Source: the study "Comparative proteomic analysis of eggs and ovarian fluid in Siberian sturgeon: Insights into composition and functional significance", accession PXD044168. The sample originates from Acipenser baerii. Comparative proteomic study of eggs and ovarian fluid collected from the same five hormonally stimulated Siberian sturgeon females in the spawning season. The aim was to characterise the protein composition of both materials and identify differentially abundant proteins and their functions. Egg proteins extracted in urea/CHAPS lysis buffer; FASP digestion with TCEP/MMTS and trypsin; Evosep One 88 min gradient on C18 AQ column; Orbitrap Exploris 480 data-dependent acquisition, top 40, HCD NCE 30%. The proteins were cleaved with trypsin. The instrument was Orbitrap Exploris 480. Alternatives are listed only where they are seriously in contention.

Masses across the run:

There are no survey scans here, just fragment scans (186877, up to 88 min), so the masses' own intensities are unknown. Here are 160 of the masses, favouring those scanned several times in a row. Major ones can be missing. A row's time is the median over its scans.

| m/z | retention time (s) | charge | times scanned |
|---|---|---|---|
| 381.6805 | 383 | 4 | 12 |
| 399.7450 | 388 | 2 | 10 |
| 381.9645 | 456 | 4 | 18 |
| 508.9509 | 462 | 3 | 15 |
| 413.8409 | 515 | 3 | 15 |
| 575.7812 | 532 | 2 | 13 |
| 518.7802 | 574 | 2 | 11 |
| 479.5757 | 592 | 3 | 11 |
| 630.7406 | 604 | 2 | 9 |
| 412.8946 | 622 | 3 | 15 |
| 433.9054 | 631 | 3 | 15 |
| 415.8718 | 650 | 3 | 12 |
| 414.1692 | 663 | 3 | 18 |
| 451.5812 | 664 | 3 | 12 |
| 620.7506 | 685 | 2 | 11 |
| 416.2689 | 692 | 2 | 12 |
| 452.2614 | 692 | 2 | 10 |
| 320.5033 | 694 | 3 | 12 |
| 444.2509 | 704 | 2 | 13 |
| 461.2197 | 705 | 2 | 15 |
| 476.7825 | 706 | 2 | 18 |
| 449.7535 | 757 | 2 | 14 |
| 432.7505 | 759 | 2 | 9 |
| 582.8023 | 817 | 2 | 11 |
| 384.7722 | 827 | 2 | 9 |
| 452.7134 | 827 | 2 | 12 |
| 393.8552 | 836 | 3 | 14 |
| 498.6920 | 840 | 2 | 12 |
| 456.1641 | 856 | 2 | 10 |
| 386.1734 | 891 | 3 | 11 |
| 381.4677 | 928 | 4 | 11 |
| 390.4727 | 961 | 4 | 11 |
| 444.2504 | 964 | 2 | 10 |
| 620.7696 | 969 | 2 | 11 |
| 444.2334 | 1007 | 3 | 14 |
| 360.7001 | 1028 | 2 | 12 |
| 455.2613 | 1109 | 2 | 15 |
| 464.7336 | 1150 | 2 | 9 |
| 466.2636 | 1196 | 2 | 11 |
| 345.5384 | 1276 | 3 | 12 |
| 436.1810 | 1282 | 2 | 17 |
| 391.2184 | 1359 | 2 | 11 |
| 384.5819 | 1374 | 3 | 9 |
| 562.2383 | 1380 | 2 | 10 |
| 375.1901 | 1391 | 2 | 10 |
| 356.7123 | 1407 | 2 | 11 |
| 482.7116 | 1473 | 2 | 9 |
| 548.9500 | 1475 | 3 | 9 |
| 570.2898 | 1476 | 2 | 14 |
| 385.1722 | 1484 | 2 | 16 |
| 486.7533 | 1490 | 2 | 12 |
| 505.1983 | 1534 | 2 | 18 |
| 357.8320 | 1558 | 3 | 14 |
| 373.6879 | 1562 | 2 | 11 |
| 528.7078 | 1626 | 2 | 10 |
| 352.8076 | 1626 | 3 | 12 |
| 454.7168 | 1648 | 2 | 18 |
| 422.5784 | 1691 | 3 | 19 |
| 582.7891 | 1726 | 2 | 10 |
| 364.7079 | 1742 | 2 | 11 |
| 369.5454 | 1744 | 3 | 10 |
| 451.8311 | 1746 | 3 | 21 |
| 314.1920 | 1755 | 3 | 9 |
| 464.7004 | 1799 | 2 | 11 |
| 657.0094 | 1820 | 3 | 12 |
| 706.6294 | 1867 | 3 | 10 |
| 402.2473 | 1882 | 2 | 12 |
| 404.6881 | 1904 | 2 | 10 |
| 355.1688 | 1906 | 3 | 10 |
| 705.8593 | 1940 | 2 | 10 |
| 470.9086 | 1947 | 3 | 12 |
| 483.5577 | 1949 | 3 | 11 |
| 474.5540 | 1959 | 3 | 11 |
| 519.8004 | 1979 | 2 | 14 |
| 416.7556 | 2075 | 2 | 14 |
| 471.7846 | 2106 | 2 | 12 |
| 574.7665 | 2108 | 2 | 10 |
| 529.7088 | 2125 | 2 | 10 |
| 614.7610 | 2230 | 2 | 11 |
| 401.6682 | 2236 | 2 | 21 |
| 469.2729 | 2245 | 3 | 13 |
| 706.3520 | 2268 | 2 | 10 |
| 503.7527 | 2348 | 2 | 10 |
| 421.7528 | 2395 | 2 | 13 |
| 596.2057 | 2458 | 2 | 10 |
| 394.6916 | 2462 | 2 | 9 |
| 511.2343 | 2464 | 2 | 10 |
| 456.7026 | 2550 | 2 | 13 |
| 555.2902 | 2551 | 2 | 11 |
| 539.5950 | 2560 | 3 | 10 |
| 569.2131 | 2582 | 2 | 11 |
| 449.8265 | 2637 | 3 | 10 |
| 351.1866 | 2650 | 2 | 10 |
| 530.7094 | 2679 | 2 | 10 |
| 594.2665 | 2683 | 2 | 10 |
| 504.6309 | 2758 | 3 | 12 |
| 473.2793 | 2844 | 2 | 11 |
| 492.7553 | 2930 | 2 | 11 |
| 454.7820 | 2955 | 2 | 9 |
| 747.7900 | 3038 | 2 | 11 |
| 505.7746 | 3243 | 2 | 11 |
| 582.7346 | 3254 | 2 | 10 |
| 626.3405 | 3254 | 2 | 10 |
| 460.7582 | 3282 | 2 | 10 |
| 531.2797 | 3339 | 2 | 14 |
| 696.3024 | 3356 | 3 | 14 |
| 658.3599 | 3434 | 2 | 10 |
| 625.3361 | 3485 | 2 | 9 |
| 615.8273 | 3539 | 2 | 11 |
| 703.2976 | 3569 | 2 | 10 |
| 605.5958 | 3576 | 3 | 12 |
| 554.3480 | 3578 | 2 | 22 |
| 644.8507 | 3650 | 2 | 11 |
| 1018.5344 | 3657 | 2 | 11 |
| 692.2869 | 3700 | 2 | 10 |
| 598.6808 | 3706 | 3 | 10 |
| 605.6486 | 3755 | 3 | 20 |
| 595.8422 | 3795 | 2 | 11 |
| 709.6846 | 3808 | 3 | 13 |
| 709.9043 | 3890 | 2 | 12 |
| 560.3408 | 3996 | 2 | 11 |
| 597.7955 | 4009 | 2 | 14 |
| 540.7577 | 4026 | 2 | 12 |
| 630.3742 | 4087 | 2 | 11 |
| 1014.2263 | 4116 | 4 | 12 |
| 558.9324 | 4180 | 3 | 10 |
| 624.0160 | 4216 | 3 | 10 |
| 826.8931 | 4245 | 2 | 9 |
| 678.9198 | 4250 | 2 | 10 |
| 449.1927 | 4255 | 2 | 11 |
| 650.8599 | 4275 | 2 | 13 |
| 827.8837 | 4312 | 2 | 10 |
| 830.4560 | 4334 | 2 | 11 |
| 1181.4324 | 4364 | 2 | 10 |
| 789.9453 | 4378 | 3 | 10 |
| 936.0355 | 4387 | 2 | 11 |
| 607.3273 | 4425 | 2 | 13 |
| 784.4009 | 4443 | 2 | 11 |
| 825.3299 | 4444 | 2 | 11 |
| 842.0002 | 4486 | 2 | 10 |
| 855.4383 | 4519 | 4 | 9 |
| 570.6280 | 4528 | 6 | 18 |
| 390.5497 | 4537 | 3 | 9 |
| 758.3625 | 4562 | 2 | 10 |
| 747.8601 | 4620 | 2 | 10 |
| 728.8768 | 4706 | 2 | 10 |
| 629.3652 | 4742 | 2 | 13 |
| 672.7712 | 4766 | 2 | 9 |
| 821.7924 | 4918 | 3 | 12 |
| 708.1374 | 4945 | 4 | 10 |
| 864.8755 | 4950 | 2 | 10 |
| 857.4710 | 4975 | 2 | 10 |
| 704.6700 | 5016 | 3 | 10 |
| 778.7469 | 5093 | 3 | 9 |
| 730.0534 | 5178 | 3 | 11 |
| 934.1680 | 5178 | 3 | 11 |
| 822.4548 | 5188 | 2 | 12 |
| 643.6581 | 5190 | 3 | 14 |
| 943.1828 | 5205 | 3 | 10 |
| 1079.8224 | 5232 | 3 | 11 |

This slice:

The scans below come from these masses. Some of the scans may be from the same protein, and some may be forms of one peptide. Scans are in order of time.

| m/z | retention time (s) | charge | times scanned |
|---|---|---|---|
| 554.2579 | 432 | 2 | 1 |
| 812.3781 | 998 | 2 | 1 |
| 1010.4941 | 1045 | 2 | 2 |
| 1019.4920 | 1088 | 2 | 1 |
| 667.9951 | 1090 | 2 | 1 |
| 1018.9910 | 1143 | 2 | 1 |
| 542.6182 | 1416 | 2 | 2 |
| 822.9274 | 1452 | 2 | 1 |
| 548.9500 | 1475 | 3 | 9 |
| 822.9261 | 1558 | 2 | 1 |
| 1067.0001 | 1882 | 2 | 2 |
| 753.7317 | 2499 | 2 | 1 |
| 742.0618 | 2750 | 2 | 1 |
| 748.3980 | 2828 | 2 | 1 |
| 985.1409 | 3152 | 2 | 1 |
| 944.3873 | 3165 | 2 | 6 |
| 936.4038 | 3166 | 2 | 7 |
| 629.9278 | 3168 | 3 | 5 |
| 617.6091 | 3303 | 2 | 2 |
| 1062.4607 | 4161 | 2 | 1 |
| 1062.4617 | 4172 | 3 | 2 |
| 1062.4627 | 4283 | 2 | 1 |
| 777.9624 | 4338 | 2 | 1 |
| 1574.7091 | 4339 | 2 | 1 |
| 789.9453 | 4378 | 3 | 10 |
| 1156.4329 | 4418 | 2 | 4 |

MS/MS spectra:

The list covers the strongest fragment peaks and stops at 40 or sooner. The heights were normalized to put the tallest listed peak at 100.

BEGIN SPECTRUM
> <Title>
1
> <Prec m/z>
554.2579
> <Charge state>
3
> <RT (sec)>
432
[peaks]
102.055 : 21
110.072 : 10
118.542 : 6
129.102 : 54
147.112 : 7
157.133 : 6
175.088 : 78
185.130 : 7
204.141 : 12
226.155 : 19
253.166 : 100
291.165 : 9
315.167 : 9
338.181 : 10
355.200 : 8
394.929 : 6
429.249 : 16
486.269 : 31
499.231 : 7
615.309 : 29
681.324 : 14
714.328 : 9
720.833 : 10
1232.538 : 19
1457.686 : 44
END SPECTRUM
Fragment assignments: y1 (147.112); y4 (429.249); y5 (486.269); y6 (615.309); y11 (1232.538); y13 (1457.686); y1-18 (129.102); y3-17 (315.167); y13-17^2 (720.833); a2 (175.088); int(PK) (226.155); int(PKE) (355.200); immonium E (102.055)
Match: AMPKEEETEEGPQGK at M+1
Estimated confidence: strong, 90%

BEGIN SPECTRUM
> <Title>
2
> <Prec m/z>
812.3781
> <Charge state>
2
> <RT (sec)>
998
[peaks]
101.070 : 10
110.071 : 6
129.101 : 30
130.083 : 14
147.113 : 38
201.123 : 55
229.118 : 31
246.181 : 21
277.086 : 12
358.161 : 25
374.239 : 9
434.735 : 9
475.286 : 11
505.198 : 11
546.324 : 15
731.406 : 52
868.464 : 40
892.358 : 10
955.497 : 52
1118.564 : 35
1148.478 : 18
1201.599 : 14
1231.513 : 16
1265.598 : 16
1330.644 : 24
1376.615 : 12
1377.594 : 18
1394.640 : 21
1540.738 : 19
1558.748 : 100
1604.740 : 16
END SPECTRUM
Fragment assignments: y1 (147.113); y2 (246.181); y3 (374.239); y4 (475.286); y5 (546.324); y7 (731.406); y8 (868.464); y8^2 (434.735); y9 (955.497); y10 (1118.564); y11 (1265.598); y12 (1394.640); b2 (229.118); b3 (358.161); b4 (505.198); b7 (892.358); b10 (1148.478); b12 (1377.594); y1-18 (129.101); y11-64 (1201.599); y12-64 (1330.644); y12-18 (1376.615); b11-18 (1231.513); a2 (201.123); int(EM[Oxidation]) (277.086); immonium Q (101.070); immonium H (110.071)
Match: DIEM[Oxidation]YSHGQATQVK at M+1
Estimated confidence: very strong, 99%

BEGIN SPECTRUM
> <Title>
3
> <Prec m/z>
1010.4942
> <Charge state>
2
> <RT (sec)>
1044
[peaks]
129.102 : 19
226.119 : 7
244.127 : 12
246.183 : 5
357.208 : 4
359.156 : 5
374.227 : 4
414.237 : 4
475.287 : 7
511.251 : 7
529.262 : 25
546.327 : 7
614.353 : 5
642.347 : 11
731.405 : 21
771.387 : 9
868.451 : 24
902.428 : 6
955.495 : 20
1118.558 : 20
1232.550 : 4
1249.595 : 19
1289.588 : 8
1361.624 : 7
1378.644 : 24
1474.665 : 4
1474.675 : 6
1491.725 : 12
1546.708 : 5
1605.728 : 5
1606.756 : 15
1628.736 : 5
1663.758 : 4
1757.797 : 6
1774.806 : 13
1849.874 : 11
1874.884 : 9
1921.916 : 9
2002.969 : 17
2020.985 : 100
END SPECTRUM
Fragment assignments: y2 (246.183); y4 (475.287); y5 (546.327); y7 (731.405); y9 (955.495); y10 (1118.558); y11 (1249.595); y12 (1378.644); y13 (1491.725); y14 (1606.756); y16 (1849.874); b4 (414.237); b5 (529.262); b6 (642.347); b7 (771.387); b8 (902.428); b11 (1289.588); b13 (1474.665); b16 (1774.806); y1-18 (129.102); y12-17 (1361.624); b5-18 (511.251); b15-18 (1628.736); a6 (614.353); int(DK) (244.127); int(DKD) (359.156)
Match: VADKDIEMYSHGQATQVK
Estimated confidence: very strong, 99%

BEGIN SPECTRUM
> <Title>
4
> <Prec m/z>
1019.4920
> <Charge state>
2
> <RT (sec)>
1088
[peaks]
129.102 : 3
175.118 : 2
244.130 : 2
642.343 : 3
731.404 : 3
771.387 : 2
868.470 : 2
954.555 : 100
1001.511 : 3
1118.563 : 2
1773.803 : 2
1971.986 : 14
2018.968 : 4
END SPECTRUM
Fragment assignments: y7 (731.404); y8 (868.470); y10 (1118.563); b6 (642.343); b7 (771.387); y1-18 (129.102); b16-17 (1773.803)
Match: VADKDIEM[Oxidation]YSHGQATQVK at M+2
Estimated confidence: strong, 90%

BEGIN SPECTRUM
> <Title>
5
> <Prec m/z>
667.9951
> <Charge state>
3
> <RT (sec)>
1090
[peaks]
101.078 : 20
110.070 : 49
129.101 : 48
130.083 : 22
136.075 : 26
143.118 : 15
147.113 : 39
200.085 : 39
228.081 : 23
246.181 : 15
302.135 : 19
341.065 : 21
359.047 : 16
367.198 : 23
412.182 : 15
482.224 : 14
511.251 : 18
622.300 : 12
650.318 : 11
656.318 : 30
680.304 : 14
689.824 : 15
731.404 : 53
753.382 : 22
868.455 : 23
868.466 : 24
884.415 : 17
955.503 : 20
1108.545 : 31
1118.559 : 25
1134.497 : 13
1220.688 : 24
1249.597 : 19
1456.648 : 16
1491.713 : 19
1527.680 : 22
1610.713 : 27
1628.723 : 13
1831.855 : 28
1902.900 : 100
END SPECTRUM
Fragment assignments: y1 (147.113); y2 (246.181); y7 (731.404); y8 (868.466); y9 (955.503); y10 (1118.559); y11 (1249.597); y12^2 (689.824); y13 (1491.713); y16 (1831.855); y17 (1902.900); b5 (511.251); b7 (753.382); b8 (884.415); b10 (1134.497); b13 (1456.648); b14 (1527.680); b15 (1628.723); y1-18 (129.101); b15-18 (1610.713); a2 (143.118); int(AD[Dehydrated]KD) (412.182); immonium H (110.070); immonium Y (136.075)
Match: VAD[Dehydrated]KDIEMYSHGQATQVK
Estimated confidence: weak, 45%
Other possibilities: VADKD[Dehydrated]IEMYSHGQATQVK, weak, 45%
Localization is not certain.

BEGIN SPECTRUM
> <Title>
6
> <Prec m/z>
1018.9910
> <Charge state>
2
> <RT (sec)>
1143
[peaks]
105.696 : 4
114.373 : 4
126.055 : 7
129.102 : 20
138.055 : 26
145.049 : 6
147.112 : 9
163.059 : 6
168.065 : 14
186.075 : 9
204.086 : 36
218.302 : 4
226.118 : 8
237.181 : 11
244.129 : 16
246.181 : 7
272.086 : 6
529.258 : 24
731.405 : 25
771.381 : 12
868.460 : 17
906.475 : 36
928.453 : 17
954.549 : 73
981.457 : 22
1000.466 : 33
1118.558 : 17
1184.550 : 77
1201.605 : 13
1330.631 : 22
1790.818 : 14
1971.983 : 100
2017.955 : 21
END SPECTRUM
Fragment assignments: y1 (147.112); y2 (246.181); y7 (731.405); y8 (868.460); y10 (1118.558); b5 (529.258); b7 (771.381); b16 (1790.818); y1-18 (129.102); y12-64 (1330.631)
Match: VADKDIEM[Oxidation]YSHGQATQVK at M+1
Estimated confidence: strong, 90%

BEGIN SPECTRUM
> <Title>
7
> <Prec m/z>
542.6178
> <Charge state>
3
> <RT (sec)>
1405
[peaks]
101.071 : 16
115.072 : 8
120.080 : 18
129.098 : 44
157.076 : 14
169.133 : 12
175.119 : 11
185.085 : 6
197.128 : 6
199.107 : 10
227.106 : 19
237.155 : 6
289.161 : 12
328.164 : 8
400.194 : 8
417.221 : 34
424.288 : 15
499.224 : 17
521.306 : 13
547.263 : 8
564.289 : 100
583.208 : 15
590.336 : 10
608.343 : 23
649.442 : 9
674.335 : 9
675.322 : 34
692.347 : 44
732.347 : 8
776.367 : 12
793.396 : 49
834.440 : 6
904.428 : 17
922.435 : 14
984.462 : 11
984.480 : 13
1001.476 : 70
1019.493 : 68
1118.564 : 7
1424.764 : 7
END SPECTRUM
Fragment assignments: none
Match: unassigned

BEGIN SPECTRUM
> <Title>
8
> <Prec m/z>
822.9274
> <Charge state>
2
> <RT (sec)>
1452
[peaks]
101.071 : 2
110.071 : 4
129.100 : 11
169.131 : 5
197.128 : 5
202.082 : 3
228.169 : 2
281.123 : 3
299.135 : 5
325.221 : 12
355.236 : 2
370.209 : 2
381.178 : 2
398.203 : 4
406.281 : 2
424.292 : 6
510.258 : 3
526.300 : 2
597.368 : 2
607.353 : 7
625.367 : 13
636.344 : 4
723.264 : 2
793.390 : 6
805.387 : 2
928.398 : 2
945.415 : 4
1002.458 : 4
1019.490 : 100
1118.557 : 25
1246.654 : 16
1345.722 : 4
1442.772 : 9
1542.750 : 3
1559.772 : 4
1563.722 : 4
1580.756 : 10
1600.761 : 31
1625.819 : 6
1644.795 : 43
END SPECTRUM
Fragment assignments: y6 (793.390); y8 (1019.490); y9 (1118.557); y10 (1246.654); y11 (1345.722); y12 (1442.772); b2 (202.082); b3 (299.135); b4 (398.203); b5 (526.300); b6 (625.367); y8-17 (1002.458); b3-18 (281.123); b4-17 (381.178); b6-18 (607.353); a4 (370.209); a6 (597.368); int(PV) (197.128); int(VK) (228.169); int(PVK) (325.221); int(PVKV) (424.292); immonium Q (101.071)
Match: NSPVKVPETQFQNR at M+1
Estimated confidence: strong, 90%

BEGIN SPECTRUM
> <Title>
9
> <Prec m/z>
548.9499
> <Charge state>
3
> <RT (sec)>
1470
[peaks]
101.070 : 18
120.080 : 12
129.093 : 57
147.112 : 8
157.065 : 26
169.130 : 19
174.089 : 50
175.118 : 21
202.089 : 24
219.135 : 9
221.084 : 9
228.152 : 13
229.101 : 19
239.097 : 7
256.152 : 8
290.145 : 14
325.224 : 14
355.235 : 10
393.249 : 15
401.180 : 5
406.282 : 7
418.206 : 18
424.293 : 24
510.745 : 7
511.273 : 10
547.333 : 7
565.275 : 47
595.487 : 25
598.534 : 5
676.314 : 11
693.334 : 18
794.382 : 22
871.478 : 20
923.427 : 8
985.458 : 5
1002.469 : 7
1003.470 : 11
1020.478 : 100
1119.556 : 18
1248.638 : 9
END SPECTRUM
Fragment assignments: y1 (175.118); y2 (290.145); y3 (418.206); y4 (565.275); y5 (693.334); y6 (794.382); y7 (923.427); y8 (1020.478); y8^2 (510.745); y9 (1119.556); y3-17 (401.180); y5-17 (676.314); y8-18 (1002.469); a2 (174.089); int(PVK) (325.224); int(PVKV) (424.293); immonium Q (101.070); immonium F (120.080)
Match: NSPVKVPETQFQN[Deamidated]R
Estimated confidence: very strong, 98%

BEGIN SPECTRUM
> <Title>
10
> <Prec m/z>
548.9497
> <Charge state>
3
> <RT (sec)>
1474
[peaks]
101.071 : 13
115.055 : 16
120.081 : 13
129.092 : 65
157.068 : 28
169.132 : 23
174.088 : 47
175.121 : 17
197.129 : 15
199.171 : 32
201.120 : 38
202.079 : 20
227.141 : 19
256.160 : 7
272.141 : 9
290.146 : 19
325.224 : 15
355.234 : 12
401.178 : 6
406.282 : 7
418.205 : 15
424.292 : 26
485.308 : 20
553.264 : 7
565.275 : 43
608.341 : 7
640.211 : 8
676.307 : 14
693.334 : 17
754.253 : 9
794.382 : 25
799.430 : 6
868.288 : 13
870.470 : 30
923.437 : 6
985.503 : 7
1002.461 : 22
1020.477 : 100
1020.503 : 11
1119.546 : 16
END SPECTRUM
Same precursor as scan 9 and at about the same time. Recurring here: scan 9's y1, y2, y3, y4, y5, y6, y8 and y9.
Fragment assignments: y1 (175.121); y2 (290.146); y3 (418.205); y4 (565.275); y5 (693.334); y6 (794.382); y8 (1020.477); y9 (1119.546); y3-17 (401.178); y5-17 (676.307); y8-18 (1002.461); b6-17 (608.341); a2 (174.088); int(PV) (197.129); int(PVK) (325.224); int(PVKV) (424.292); immonium Q (101.071); immonium F (120.081)
Match: NSPVKVPETQFQN[Deamidated]R
Estimated confidence: strong, 95%

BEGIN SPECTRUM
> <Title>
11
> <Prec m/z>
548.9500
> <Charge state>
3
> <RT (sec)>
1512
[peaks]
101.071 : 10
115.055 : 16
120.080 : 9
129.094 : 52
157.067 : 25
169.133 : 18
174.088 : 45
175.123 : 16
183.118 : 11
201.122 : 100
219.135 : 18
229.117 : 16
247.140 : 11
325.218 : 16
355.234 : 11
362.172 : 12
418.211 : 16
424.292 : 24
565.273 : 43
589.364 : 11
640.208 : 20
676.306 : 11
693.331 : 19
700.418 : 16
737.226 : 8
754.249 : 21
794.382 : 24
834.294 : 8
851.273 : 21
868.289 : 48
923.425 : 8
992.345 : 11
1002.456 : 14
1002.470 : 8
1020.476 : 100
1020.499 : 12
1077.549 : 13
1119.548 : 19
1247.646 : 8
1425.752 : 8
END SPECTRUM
Same precursor as scan 9. The peaks in common include that scan's y3, y4, y5, y6, y7, y8 and y9.
Fragment assignments: y3 (418.211); y4 (565.273); y5 (693.331); y6 (794.382); y7 (923.425); y8 (1020.476); y9 (1119.548); y10 (1247.646); y5-17 (676.306); y8-18 (1002.470); y12-18 (1425.752); a2 (174.088); int(PVKV) (424.292); immonium Q (101.071); immonium F (120.080)
Match: NSPVKVPETQFQN[Deamidated]R
Estimated confidence: strong, 85%
Other possibilities: NSPVKVPETQFQ[Deamidated]NR, very weak, 10%
Localization is not certain.

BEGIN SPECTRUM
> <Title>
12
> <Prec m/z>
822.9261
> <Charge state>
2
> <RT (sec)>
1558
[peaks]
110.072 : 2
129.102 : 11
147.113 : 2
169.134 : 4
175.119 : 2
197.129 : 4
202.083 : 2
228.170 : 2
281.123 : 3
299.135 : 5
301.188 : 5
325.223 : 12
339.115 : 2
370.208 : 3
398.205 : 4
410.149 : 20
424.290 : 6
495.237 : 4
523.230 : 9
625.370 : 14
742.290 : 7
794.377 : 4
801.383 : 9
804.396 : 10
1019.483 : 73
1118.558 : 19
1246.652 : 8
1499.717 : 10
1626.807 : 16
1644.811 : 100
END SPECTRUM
Fragment assignments: y1 (175.119); y8 (1019.483); y9 (1118.558); y10 (1246.652); b2 (202.083); b3 (299.135); b4 (398.205); b6 (625.370); b3-18 (281.123); a4 (370.208); int(PVK) (325.223); int(PVKV) (424.290)
Match: NSPVKVPETQFQNR at M+1
Estimated confidence: strong, 90%

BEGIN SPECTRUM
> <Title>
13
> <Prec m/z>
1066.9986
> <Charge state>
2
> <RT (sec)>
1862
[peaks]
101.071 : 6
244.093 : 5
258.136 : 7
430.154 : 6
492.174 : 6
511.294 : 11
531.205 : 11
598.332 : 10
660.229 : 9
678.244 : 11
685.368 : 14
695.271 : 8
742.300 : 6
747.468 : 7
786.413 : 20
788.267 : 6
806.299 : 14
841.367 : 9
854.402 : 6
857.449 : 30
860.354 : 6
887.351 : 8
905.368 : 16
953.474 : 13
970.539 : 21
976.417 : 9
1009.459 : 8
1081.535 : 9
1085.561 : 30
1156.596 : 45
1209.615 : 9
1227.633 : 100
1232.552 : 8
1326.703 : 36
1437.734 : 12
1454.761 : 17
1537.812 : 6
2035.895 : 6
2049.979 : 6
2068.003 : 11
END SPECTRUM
Fragment assignments: y4 (511.294); y5 (598.332); y6 (685.368); y7 (786.413); y8 (857.449); y9 (970.539); y10 (1085.561); y11 (1156.596); y12 (1227.633); y13 (1326.703); y14 (1454.761); b4 (430.154); b5 (531.205); b6 (678.244); b7 (806.299); b8 (905.368); y12-18 (1209.615); y14-17 (1437.734); b6-18 (660.229); b7-64 (742.300); b8-64 (841.367); b8-18 (887.351); int(DQ) (244.093); int(QDTM[Oxidation]) (492.174); immonium Q (101.071)
Match: ADQDTM[Oxidation]QVAADIATSSHVQK at M+1
Estimated confidence: very strong, 99%

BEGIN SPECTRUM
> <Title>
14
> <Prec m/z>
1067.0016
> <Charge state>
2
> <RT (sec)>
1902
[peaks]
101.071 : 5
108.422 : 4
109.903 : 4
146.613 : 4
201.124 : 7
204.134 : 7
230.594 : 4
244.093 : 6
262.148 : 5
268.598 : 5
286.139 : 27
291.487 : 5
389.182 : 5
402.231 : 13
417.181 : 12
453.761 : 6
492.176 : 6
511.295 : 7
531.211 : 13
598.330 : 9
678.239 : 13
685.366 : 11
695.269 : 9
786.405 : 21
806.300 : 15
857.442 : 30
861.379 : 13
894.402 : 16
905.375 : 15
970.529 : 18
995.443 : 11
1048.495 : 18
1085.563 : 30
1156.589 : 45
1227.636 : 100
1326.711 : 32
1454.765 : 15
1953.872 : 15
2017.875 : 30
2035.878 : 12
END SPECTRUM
Fragment assignments: y4 (511.295); y5 (598.330); y6 (685.366); y7 (786.405); y8 (857.442); y9 (970.529); y10 (1085.563); y11 (1156.589); y12 (1227.636); y13 (1326.711); y14 (1454.765); b5 (531.211); b6 (678.239); b7 (806.300); b8 (905.375); int(DQ) (244.093); int(QDTM[Oxidation]) (492.176); immonium Q (101.071)
Match: ADQDTM[Oxidation]QVAADIATSSHVQK at M+1
Estimated confidence: very strong, 99%

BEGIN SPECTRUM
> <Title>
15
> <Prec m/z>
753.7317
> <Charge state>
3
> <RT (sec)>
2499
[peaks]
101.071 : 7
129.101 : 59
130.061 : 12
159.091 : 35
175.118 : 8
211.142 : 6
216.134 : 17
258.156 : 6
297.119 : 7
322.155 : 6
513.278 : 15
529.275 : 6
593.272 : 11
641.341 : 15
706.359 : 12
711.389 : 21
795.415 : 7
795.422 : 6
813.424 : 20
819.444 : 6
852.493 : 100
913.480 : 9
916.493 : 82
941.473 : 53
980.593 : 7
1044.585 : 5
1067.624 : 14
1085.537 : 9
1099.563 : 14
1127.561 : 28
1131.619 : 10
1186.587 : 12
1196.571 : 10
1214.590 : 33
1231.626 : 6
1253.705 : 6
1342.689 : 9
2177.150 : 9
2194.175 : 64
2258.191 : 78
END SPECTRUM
Fragment assignments: y1 (175.118); y2 (322.155); y5 (593.272); y6 (706.359); y7 (819.444); y8 (916.493); y9 (1044.585); y10 (1131.619); b4 (513.278); b6 (641.341); b8 (813.424); b9 (941.473); b10 (1127.561); b11 (1214.590); b12 (1342.689); y2-64 (258.156); y5-64 (529.275); y8-64 (852.493); y9-64 (980.593); y10-64 (1067.624); y11-64 (1253.705); b8-18 (795.415); b11-18 (1196.571); a9 (913.480); a10 (1099.563); int(PL) (211.142); int(SK) (216.134); immonium Q (101.071); immonium W (159.091)
Match: RLQDGAATQWSKPLLAAEM[Oxidation]R at M+1
Estimated confidence: very strong, 99%

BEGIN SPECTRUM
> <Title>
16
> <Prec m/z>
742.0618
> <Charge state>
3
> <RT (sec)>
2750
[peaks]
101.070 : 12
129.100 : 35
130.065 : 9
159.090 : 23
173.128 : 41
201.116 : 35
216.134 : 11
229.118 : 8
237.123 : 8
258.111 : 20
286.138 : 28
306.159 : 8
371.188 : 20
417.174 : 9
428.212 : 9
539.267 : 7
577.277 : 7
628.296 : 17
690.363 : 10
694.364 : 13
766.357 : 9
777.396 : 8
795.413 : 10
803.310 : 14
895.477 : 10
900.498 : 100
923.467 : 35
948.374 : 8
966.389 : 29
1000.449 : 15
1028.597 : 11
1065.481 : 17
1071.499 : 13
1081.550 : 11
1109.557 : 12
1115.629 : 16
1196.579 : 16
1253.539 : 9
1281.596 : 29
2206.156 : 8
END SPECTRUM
Fragment assignments: y2 (306.159); y5 (577.277); y6 (690.363); y8 (900.498); y9 (1028.597); y10 (1115.629); b7 (694.364); b8 (795.413); b9 (923.467); b10 (1109.557); b11 (1196.579); b17^2 (895.477); b8-18 (777.396); a10 (1081.550); immonium Q (101.070); immonium W (159.090)
Match: RLQD[Dehydrated]GAATQWSKPLLAAEMR
Estimated confidence: moderate, 80%

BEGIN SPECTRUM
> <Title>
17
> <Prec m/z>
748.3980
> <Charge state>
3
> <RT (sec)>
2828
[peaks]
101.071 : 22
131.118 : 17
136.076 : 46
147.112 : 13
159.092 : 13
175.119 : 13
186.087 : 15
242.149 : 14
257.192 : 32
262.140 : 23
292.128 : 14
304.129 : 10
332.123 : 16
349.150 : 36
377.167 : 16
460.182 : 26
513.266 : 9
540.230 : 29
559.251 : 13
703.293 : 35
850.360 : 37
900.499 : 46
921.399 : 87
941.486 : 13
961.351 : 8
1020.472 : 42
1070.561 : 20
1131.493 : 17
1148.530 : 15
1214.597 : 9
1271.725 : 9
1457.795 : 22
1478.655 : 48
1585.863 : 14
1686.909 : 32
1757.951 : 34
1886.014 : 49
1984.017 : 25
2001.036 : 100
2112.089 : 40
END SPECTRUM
Fragment assignments: y1 (175.119); y11 (1271.725); y12 (1457.795); y13 (1585.863); y14 (1686.909); y15 (1757.951); y17 (1886.014); y18 (2001.036); b2 (242.149); y18-17 (1984.017); immonium Q (101.071); immonium W (159.092)
Match: LQDGAATQWSKPLLAAEMRR at M+1
Estimated confidence: strong, 90%

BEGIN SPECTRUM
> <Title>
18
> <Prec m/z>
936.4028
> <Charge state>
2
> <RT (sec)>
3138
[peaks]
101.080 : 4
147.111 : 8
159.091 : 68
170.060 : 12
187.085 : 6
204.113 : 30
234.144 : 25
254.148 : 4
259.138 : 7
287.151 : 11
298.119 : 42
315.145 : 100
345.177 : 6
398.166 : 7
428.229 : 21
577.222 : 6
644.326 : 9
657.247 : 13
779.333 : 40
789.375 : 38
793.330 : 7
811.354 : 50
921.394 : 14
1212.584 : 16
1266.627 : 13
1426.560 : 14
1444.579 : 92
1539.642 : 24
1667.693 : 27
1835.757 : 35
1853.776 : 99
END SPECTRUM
Fragment assignments: y1 (147.111); y2 (234.144); y7 (811.354); y13 (1444.579); y14^2 (779.333); b2 (315.145); b3 (428.229); b4 (577.222); y8-18 (921.394); y13-18 (1426.560); y14-18 (1539.642); y15-18 (1667.693); b2-17 (298.119); a2 (287.151); immonium W (159.091)
Match: WQIC[Methylthio]ADAVQPSNQESK + a sodium ion in place of a proton (+21.982 Da) (site open)
Estimated confidence: weak, 40%

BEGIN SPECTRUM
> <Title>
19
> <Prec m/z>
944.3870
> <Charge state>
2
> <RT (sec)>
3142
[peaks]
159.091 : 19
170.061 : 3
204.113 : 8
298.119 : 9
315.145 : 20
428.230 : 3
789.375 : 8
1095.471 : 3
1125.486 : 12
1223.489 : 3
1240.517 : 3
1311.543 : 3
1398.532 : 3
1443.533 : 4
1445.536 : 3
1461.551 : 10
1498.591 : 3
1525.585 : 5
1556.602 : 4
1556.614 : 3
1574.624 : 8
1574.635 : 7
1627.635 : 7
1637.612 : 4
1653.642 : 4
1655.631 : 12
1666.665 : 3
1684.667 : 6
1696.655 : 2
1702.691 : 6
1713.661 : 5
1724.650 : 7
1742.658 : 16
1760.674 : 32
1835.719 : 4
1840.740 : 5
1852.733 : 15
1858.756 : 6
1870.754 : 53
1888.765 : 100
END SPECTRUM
Fragment assignments: y7 (789.375); y11 (1240.517); y12 (1311.543); b2 (315.145); b3 (428.230); b13 (1525.585); y11-17 (1223.489); y13-17 (1443.533); y14-17 (1556.602); y15-17 (1684.667); b2-17 (298.119); b14-17 (1637.612); b15-17 (1724.650); immonium W (159.091)
Match: WQIC[Methylthio]ADAVQPSNQESK and a calcium ion in place of two protons (+37.947 Da), position not fixed by the fragments
Estimated confidence: weak, 40%

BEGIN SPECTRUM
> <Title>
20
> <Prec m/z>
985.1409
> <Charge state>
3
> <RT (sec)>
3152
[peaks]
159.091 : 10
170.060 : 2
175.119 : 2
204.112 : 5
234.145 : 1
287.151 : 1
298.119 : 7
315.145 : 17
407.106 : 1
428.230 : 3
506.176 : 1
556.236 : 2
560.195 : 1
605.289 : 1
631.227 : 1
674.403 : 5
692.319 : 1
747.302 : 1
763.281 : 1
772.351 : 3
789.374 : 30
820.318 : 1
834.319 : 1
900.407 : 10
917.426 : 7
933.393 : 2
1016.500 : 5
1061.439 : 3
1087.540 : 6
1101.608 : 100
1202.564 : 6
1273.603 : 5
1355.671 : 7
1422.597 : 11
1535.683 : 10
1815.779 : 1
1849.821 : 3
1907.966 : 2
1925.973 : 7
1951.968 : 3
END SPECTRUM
Fragment assignments: y1 (175.119); b2 (315.145); b3 (428.230); b6 (763.281); b7 (834.319); b8 (933.393); b9 (1061.439); y19-17^2 (1087.540); b2-17 (298.119); b4-17 (560.195); b5-17 (631.227); b16-17 (1815.779); a2 (287.151); immonium W (159.091)
Match: WQIC[Methylthio]ADAVQPSN[Deamidated]QESKMTLFNRALR
Estimated confidence: very weak, 35%
Other possibilities: WQIC[Methylthio]ADAVQPSNQESKMTLFN[Deamidated]RALR, very weak, 35%; WQIC[Methylthio]ADAVQPSNQ[Deamidated]ESKMTLFNRALR, very weak, 10%

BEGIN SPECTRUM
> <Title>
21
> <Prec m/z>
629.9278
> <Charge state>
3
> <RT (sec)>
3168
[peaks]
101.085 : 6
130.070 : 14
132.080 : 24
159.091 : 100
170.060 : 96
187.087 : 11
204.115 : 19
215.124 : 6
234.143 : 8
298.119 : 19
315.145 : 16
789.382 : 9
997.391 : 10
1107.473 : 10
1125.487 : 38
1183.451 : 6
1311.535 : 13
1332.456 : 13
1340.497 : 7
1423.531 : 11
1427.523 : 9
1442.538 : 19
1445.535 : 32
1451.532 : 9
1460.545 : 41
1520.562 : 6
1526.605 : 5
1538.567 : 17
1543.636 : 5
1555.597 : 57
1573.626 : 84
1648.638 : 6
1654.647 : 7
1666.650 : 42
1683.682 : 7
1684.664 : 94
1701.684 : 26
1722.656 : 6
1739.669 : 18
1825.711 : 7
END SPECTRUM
Fragment assignments: y2 (234.143); y7 (789.382); y12 (1311.535); y13 (1460.545); y14 (1573.626); y15 (1701.684); b2 (315.145); b14 (1654.647); y13-18 (1442.538); y14-18 (1555.597); y15-18 (1683.682); y15-17 (1684.664); b2-17 (298.119); immonium W (159.091)
Match: WQIC[Methylthio]ADAVQPSNQESK with a calcium ion in place of two protons (+37.947 Da); the site is not settled
Estimated confidence: weak, 40%

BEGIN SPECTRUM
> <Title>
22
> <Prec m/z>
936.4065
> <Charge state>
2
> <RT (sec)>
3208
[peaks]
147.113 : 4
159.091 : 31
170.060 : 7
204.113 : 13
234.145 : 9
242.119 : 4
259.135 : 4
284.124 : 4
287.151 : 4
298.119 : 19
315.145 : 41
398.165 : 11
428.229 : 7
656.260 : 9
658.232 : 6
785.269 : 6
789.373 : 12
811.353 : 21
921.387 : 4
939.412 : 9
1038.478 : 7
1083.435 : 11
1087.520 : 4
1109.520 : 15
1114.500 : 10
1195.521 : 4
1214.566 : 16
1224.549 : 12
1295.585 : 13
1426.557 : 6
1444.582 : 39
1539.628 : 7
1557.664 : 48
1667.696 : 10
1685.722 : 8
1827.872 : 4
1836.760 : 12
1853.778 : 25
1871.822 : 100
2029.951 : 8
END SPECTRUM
Fragment assignments: y1 (147.113); y2 (234.145); y7 (811.353); y8 (939.412); y9 (1038.478); y10 (1109.520); y11 (1224.549); y12 (1295.585); y13 (1444.582); y14 (1557.664); y15 (1685.722); b2 (315.145); b3 (428.229); y13-18 (1426.557); b2-17 (298.119); a2 (287.151); immonium W (159.091)
Match: WQIC[Methylthio]ADAVQPSNQESK plus a sodium ion in place of a proton (+21.982 Da), site not determined
Estimated confidence: strong, 90%

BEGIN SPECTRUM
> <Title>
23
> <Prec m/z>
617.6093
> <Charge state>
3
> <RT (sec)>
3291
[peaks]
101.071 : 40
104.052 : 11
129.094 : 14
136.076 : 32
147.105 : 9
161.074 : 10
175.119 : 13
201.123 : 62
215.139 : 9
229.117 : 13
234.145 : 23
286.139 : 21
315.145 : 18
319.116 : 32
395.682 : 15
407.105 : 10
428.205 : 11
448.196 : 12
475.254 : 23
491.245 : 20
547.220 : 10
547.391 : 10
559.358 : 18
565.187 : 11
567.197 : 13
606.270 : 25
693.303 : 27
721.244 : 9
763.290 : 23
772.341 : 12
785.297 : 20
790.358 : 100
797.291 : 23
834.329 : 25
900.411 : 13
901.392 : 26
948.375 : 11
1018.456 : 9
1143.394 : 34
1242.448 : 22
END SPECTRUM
Compared with scan 22, this peptide measures about 20.99 Da lighter. The peaks in common include that scan's b2 and y2. Moved by the same mass: scan 22's y7 to 790.358.
Fragment assignments: y2 (234.145); y4 (491.245); y5 (606.270); y6 (693.303); y7 (790.358); y7^2 (395.682); b2 (315.145); b6 (763.290); b7 (834.329); y7-18 (772.341); y8-18 (900.411); y8-17 (901.392); int(DAV) (286.139); int(C[Methylthio]ADA) (407.105); immonium Q (101.071)
Match: WQIC[Methylthio]ADAVQPSN[Deamidated]QESK
Estimated confidence: very strong, 98%

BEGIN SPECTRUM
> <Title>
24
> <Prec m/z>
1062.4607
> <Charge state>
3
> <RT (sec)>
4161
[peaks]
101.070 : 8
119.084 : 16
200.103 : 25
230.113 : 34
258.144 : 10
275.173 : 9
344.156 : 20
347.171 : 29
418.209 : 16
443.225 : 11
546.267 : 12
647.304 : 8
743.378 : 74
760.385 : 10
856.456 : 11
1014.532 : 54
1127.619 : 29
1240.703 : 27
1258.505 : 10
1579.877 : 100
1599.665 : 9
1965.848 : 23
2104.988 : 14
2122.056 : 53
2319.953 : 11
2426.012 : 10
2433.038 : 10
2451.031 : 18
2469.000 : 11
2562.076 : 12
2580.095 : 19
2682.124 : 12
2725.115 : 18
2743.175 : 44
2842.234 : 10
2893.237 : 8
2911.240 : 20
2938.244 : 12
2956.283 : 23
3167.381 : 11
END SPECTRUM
Fragment assignments: y2 (275.173); y5 (647.304); y6 (760.385); y21 (2451.031); y22 (2580.095); y23 (2743.175); y24 (2842.234); y25 (2956.283); b2 (230.113); b3 (344.156); b4 (443.225); b10 (1258.505); b14 (1599.665); b21 (2426.012); b25 (2911.240); y2-17 (258.144); y9-18^2 (546.267); y20-18 (2319.953); y21-18 (2433.038); y22-18 (2562.076); y23-18 (2725.115); y25-18 (2938.244); b25-18 (2893.237); immonium Q (101.070)
Match: TQNVYELQEDGVQGVC[Methylthio]QTSYVIQEDQK plus a calcium ion in place of two protons (+37.947 Da), site not determined
Estimated confidence: weak, 40%

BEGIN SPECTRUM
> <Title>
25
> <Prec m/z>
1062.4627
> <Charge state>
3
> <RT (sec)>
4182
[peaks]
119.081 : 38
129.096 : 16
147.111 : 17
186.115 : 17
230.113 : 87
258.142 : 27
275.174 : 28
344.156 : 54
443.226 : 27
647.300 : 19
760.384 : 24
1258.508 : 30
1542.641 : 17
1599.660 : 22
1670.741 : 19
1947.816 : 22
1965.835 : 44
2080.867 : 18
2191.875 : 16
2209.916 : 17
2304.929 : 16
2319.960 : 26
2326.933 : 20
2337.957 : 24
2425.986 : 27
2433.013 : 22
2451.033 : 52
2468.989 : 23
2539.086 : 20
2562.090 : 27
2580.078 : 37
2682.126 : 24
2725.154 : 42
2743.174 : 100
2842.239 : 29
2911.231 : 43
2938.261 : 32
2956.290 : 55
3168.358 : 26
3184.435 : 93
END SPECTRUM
Fragment assignments: y1 (147.111); y2 (275.174); y5 (647.300); y6 (760.384); y18 (2080.867); y19 (2209.916); y20 (2337.957); y21 (2451.033); y22 (2580.078); y23 (2743.174); y24 (2842.239); y25 (2956.290); b2 (230.113); b3 (344.156); b4 (443.226); b10 (1258.508); b13 (1542.641); b14 (1599.660); b20 (2326.933); b21 (2425.986); b22 (2539.086); b25 (2911.231); y2-17 (258.142); y19-18 (2191.875); y20-18 (2319.960); y21-18 (2433.013); y22-18 (2562.090); y23-18 (2725.154); y25-18 (2938.261)
Match: TQNVYELQEDGVQGVC[Methylthio]QTSYVIQEDQK and a calcium ion in place of two protons (+37.947 Da), position not fixed by the fragments
Estimated confidence: strong, 90%

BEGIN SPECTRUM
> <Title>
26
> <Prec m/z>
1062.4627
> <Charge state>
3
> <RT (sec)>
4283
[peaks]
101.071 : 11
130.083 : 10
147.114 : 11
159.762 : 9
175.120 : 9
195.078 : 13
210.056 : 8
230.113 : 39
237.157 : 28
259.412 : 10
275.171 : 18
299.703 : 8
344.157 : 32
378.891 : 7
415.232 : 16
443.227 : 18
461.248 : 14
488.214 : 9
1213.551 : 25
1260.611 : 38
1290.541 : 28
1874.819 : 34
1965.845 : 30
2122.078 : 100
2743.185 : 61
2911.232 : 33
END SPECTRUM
Fragment assignments: y1 (147.114); y2 (275.171); y17 (1965.845); y22^2 (1290.541); y23 (2743.185); b2 (230.113); b3 (344.157); b4 (443.227); b25 (2911.232); a4 (415.232); immonium Q (101.071)
Match: TQNVYELQEDGVQGVC[Methylthio]QTSYVIQEDQK with a calcium ion in place of two protons (+37.947 Da); the site is not settled
Estimated confidence: weak, 40%

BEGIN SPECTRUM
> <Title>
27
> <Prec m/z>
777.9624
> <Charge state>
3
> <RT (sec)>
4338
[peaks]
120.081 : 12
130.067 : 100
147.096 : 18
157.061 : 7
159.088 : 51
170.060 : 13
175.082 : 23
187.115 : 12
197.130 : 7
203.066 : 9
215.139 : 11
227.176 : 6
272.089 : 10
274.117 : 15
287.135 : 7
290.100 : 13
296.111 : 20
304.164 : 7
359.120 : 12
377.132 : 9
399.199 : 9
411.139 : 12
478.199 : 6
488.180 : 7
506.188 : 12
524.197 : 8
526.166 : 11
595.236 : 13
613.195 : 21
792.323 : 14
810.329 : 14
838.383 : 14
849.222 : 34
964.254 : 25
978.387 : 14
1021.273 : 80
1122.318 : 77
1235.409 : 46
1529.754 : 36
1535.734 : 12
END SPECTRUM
Fragment assignments: y2 (296.111); y3 (411.139); y4 (526.166); y5 (613.195); y7 (849.222); y8 (964.254); y9 (1021.273); y10 (1122.318); y11 (1235.409); b3 (290.100); b4 (377.132); b5 (524.197); b6 (595.236); b8 (810.329); b2-18 (157.061); b3-18 (272.089); b4-18 (359.120); b5-18 (506.188); b8-18 (792.323); b9-18 (978.387); int(IT-18) (197.130); int(SD) (203.066); int(IT) (215.139); int(SW) (274.117); int(AQS) (287.135); immonium F (120.081)
Match: SSDSFAQSWVITGDSC[Methylthio]SDDC[Methylthio]K at M+2
Estimated confidence: very strong, 99%

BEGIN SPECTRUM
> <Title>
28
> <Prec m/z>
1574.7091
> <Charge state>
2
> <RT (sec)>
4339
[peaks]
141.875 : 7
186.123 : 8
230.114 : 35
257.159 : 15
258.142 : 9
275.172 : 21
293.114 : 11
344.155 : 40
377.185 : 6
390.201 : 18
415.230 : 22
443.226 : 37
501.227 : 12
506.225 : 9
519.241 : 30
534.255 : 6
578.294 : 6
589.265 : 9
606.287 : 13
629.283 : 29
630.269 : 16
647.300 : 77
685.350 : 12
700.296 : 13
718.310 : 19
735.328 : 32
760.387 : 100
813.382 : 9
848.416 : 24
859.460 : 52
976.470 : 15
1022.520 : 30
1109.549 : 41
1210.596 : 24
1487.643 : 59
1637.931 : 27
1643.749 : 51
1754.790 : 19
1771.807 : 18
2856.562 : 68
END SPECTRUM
Fragment assignments: y2 (275.172); y3 (390.201); y4 (519.241); y5 (647.300); y6 (760.387); y7 (859.460); y8 (1022.520); y9 (1109.549); y10 (1210.596); y12 (1487.643); y14 (1643.749); y15 (1771.807); b2 (230.114); b3 (344.155); b4 (443.226); b5 (606.287); b6 (735.328); b7 (848.416); b8 (976.470); y2-18 (257.159); y2-17 (258.142); y4-18 (501.227); y5-18 (629.283); y5-17 (630.269); y14-18^2 (813.382); y15-17 (1754.790); b5-17 (589.265); b6-17 (718.310); a4 (415.230); a5 (578.294); int(YE) (293.114); int(NVY) (377.185); int(NVYE) (506.225); int(YELQ) (534.255)
Match: TQNVYELQEDGVQGVC[Methylthio]QTSYVIQEDQK at M+1
Estimated confidence: strong, 90%
Other possibilities: TQNVYELQ[Deamidated]EDGVQGVC[Methylthio]QTSYVIQEDQK, very weak, 5%
Either deamidation, or the instrument picked a heavier isotope.

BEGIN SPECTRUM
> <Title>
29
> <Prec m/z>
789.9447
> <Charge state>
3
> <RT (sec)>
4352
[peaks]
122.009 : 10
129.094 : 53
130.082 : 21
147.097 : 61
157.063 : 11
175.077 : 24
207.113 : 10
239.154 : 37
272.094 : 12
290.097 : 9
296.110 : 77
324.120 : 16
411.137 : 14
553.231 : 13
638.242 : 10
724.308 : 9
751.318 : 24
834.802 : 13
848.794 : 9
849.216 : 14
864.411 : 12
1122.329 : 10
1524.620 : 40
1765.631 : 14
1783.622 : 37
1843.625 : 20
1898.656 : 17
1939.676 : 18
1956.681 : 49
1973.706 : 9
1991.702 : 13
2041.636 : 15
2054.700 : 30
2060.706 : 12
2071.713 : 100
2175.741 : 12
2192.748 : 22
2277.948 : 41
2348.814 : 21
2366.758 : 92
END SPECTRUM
Fragment assignments: y2 (296.110); y3 (411.137); y7 (849.216); y17 (1991.702); b3 (290.097); y17-18 (1973.706); y18-18 (2060.706); y19-18 (2175.741); b2-18 (157.063); b18-18 (1939.676); b19-18 (2054.700)
Match: SSDSFAQSWVITGDSC[Methylthio]SDDC[Methylthio]K + a calcium ion in place of two protons (+37.947 Da) (site open)
Estimated confidence: weak, 40%

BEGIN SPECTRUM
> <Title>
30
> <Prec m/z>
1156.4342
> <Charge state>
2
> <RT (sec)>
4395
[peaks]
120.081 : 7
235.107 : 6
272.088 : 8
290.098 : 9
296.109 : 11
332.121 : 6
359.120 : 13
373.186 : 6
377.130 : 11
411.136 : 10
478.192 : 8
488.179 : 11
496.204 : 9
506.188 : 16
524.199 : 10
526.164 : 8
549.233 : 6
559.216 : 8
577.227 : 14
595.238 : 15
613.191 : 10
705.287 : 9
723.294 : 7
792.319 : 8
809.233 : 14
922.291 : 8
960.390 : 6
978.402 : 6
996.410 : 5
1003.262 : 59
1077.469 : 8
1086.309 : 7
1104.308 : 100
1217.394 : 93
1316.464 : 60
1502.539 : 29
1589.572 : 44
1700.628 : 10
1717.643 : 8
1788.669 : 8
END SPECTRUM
Fragment assignments: y2 (296.109); y3 (411.136); y4 (526.164); y5 (613.191); y9 (1003.262); y10 (1104.308); y11 (1217.394); y12 (1316.464); y13 (1502.539); y14 (1589.572); y15 (1717.643); y16 (1788.669); b3 (290.098); b4 (377.130); b5 (524.199); b6 (595.238); b7 (723.294); b9 (996.410); y10-18 (1086.309); b3-18 (272.088); b4-18 (359.120); b5-18 (506.188); b6-18 (577.227); b7-18 (705.287); b8-18 (792.319); b9-18 (978.402); b10-18 (1077.469); a5 (496.204); int(SF) (235.107); int(SWV) (373.186); immonium F (120.081)
Match: SSDSFAQSWVITGD[Dehydrated]SC[Methylthio]SDDC[Methylthio]K
Estimated confidence: weak, 55%
Other possibilities: SSDSFAQSWVITGDS[Dehydrated]C[Methylthio]SDDC[Methylthio]K, very weak, 30%
Localization is not certain.

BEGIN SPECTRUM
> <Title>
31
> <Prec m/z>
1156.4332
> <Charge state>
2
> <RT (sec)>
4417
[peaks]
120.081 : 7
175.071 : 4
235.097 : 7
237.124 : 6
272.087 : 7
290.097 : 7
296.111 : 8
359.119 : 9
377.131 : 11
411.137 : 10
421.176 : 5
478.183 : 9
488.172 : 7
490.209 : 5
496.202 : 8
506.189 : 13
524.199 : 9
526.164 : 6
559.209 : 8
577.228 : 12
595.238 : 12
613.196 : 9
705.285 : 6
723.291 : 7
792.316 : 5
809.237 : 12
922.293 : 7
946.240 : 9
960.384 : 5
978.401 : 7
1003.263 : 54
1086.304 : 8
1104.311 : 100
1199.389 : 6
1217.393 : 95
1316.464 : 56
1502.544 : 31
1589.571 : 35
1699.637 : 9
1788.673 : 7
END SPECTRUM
Fragment assignments: y2 (296.111); y3 (411.137); y4 (526.164); y5 (613.196); y8 (946.240); y9 (1003.263); y10 (1104.311); y11 (1217.393); y12 (1316.464); y13 (1502.544); y14 (1589.571); y16 (1788.673); b2 (175.071); b3 (290.097); b4 (377.131); b5 (524.199); b6 (595.238); b7 (723.291); y10-18 (1086.304); y11-18 (1199.389); y15-18 (1699.637); b3-18 (272.087); b4-18 (359.119); b5-18 (506.189); b6-18 (577.228); b7-18 (705.285); b8-18 (792.316); b9-18 (978.401); a5 (496.202); immonium F (120.081)
Match: SSDSFAQSWVITGD[Dehydrated]SC[Methylthio]SDDC[Methylthio]K
Estimated confidence: weak, 55%
Other possibilities: SSDSFAQSWVITGDS[Dehydrated]C[Methylthio]SDDC[Methylthio]K, very weak, 30%
Localization is not certain.

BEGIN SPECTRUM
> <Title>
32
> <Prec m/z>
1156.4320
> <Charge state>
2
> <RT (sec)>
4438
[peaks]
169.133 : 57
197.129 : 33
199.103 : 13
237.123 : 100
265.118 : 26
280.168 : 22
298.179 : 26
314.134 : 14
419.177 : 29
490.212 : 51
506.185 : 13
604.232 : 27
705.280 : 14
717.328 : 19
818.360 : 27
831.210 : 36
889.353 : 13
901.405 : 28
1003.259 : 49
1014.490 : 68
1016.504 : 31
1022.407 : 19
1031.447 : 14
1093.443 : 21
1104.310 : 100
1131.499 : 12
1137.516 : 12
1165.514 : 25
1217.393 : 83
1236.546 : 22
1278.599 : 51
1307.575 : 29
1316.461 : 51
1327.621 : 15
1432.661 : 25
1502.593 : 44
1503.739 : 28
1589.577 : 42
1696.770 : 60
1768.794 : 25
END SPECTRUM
Fragment assignments: y7 (831.210); y9 (1003.259); y10 (1104.310); y11 (1217.393); y12 (1316.461); y14 (1589.577); b5-18 (506.185); b7-18 (705.280)
Match: SSDSFAQSWVITGDSC[Methylthio]SD[Dehydrated]DC[Methylthio]K
Estimated confidence: very weak, 10%
Other possibilities: SSDSFAQSWVITGDSC[Methylthio]SDD[Dehydrated]C[Methylthio]K, very weak, 10%; SSDSFAQSWVITGDS[Dehydrated]C[Methylthio]SDDC[Methylthio]K, very weak, 5%; SSDSFAQSWVITGDSC[Methylthio]S[Dehydrated]DDC[Methylthio]K, very weak, 5%
Localization is not certain.

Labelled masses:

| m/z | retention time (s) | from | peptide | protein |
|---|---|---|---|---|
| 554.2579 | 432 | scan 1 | AMPKEEETEEGPQGK at M+1 | a variant or close relative of Vitellogenin-like (A0AAD8G1Q3) |
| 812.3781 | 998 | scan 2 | DIEM[Oxidation]YSHGQATQVK at M+1 | a variant or close relative of Vitellogenin-like (A0AAD8G1Q3) |
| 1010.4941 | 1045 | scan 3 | VADKDIEMYSHGQATQVK | a variant or close relative of Vitellogenin-like (A0AAD8G1Q3) |
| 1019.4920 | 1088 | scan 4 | VADKDIEM[Oxidation]YSHGQATQVK at M+2 | a variant or close relative of Vitellogenin-like (A0AAD8G1Q3) |
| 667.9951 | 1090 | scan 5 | VAD[Dehydrated]KDIEMYSHGQATQVK (site uncertain) | a variant or close relative of Vitellogenin-like (A0AAD8G1Q3) |
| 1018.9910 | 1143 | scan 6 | VADKDIEM[Oxidation]YSHGQATQVK at M+1 | a variant or close relative of Vitellogenin-like (A0AAD8G1Q3) |
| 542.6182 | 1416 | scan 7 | not assigned | - |
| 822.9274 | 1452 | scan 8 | NSPVKVPETQFQNR at M+1 | a variant or close relative of Vitellogenin-like (A0AAD8G1Q3) |
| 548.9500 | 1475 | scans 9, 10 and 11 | NSPVKVPETQFQN[Deamidated]R | a variant or close relative of Vitellogenin-like (A0AAD8G1Q3) |
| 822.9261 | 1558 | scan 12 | NSPVKVPETQFQNR at M+1 | a variant or close relative of Vitellogenin-like (A0AAD8G1Q3) |
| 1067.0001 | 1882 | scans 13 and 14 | ADQDTM[Oxidation]QVAADIATSSHVQK at M+1 | a variant or close relative of Vitellogenin-like (A0AAD8G1Q3) |
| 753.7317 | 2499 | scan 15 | RLQDGAATQWSKPLLAAEM[Oxidation]R at M+1 | a variant or close relative of Vitellogenin-like (A0AAD8G1Q3) |
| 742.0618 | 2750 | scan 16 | RLQD[Dehydrated]GAATQWSKPLLAAEMR (uncertain) | a variant or close relative of Vitellogenin-like (A0AAD8G1Q3), if the peptide is right |
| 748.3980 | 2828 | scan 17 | LQDGAATQWSKPLLAAEMRR at M+1 | a variant or close relative of Vitellogenin-like (A0AAD8G1Q3) |
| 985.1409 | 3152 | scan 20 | WQIC[Methylthio]ADAVQPSN[Deamidated]QESKMTLFNRALR (only a guess) | a variant or close relative of Vitellogenin-like (A0AAD8G1Q3), if the peptide is right |
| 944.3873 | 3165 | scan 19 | WQIC[Methylthio]ADAVQPSNQESK, carrying a calcium ion in place of two protons (+37.947 Da) at an undetermined site (only a guess) | a variant or close relative of Vitellogenin-like (A0AAD8G1Q3), if the peptide is right |
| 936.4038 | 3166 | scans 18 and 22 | WQIC[Methylthio]ADAVQPSNQESK with a sodium ion in place of a proton (+21.982 Da); the site is not settled | a variant or close relative of Vitellogenin-like (A0AAD8G1Q3) |
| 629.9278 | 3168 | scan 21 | WQIC[Methylthio]ADAVQPSNQESK + a calcium ion in place of two protons (+37.947 Da) (site open) (only a guess) | a variant or close relative of Vitellogenin-like (A0AAD8G1Q3), if the peptide is right |
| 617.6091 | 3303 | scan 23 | WQIC[Methylthio]ADAVQPSN[Deamidated]QESK | a variant or close relative of Vitellogenin-like (A0AAD8G1Q3) |
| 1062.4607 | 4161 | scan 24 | TQNVYELQEDGVQGVC[Methylthio]QTSYVIQEDQK with a calcium ion in place of two protons (+37.947 Da); the site is not settled (only a guess) | a variant or close relative of Vitellogenin-like (A0AAD8G1Q3), if the peptide is right |
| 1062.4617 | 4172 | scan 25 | TQNVYELQEDGVQGVC[Methylthio]QTSYVIQEDQK plus a calcium ion in place of two protons (+37.947 Da), site not determined | a variant or close relative of Vitellogenin-like (A0AAD8G1Q3) |
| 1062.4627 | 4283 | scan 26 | TQNVYELQEDGVQGVC[Methylthio]QTSYVIQEDQK plus a calcium ion in place of two protons (+37.947 Da), site not determined (only a guess) | a variant or close relative of Vitellogenin-like (A0AAD8G1Q3), if the peptide is right |
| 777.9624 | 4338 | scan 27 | SSDSFAQSWVITGDSC[Methylthio]SDDC[Methylthio]K at M+2 | a variant or close relative of Vitellogenin-like (A0AAD8G1Q3) |
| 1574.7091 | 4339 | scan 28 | TQNVYELQEDGVQGVC[Methylthio]QTSYVIQEDQK at M+1 | a variant or close relative of Vitellogenin-like (A0AAD8G1Q3) |
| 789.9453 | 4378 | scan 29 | SSDSFAQSWVITGDSC[Methylthio]SDDC[Methylthio]K + a calcium ion in place of two protons (+37.947 Da) (site open) (only a guess) | a variant or close relative of Vitellogenin-like (A0AAD8G1Q3), if the peptide is right |
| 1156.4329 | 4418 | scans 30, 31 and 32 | SSDSFAQSWVITGD[Dehydrated]SC[Methylthio]SDDC[Methylthio]K (site uncertain) | a variant or close relative of Vitellogenin-like (A0AAD8G1Q3) |

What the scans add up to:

- Scans 1, 2, 3, 4, 5, 6, 8, 9, 10, 11, 12, 13, 14, 15, 17, 22, 23, 25, 27, 28, 30 and 31: 10 peptides of Vitellogenin-like (AOXY_G13922, A0AAD8G1Q3, Acipenser oxyrinchus) or of its close relatives. Scans 16, 18, 19, 20, 21, 24, 26, 29 and 32 may belong here too.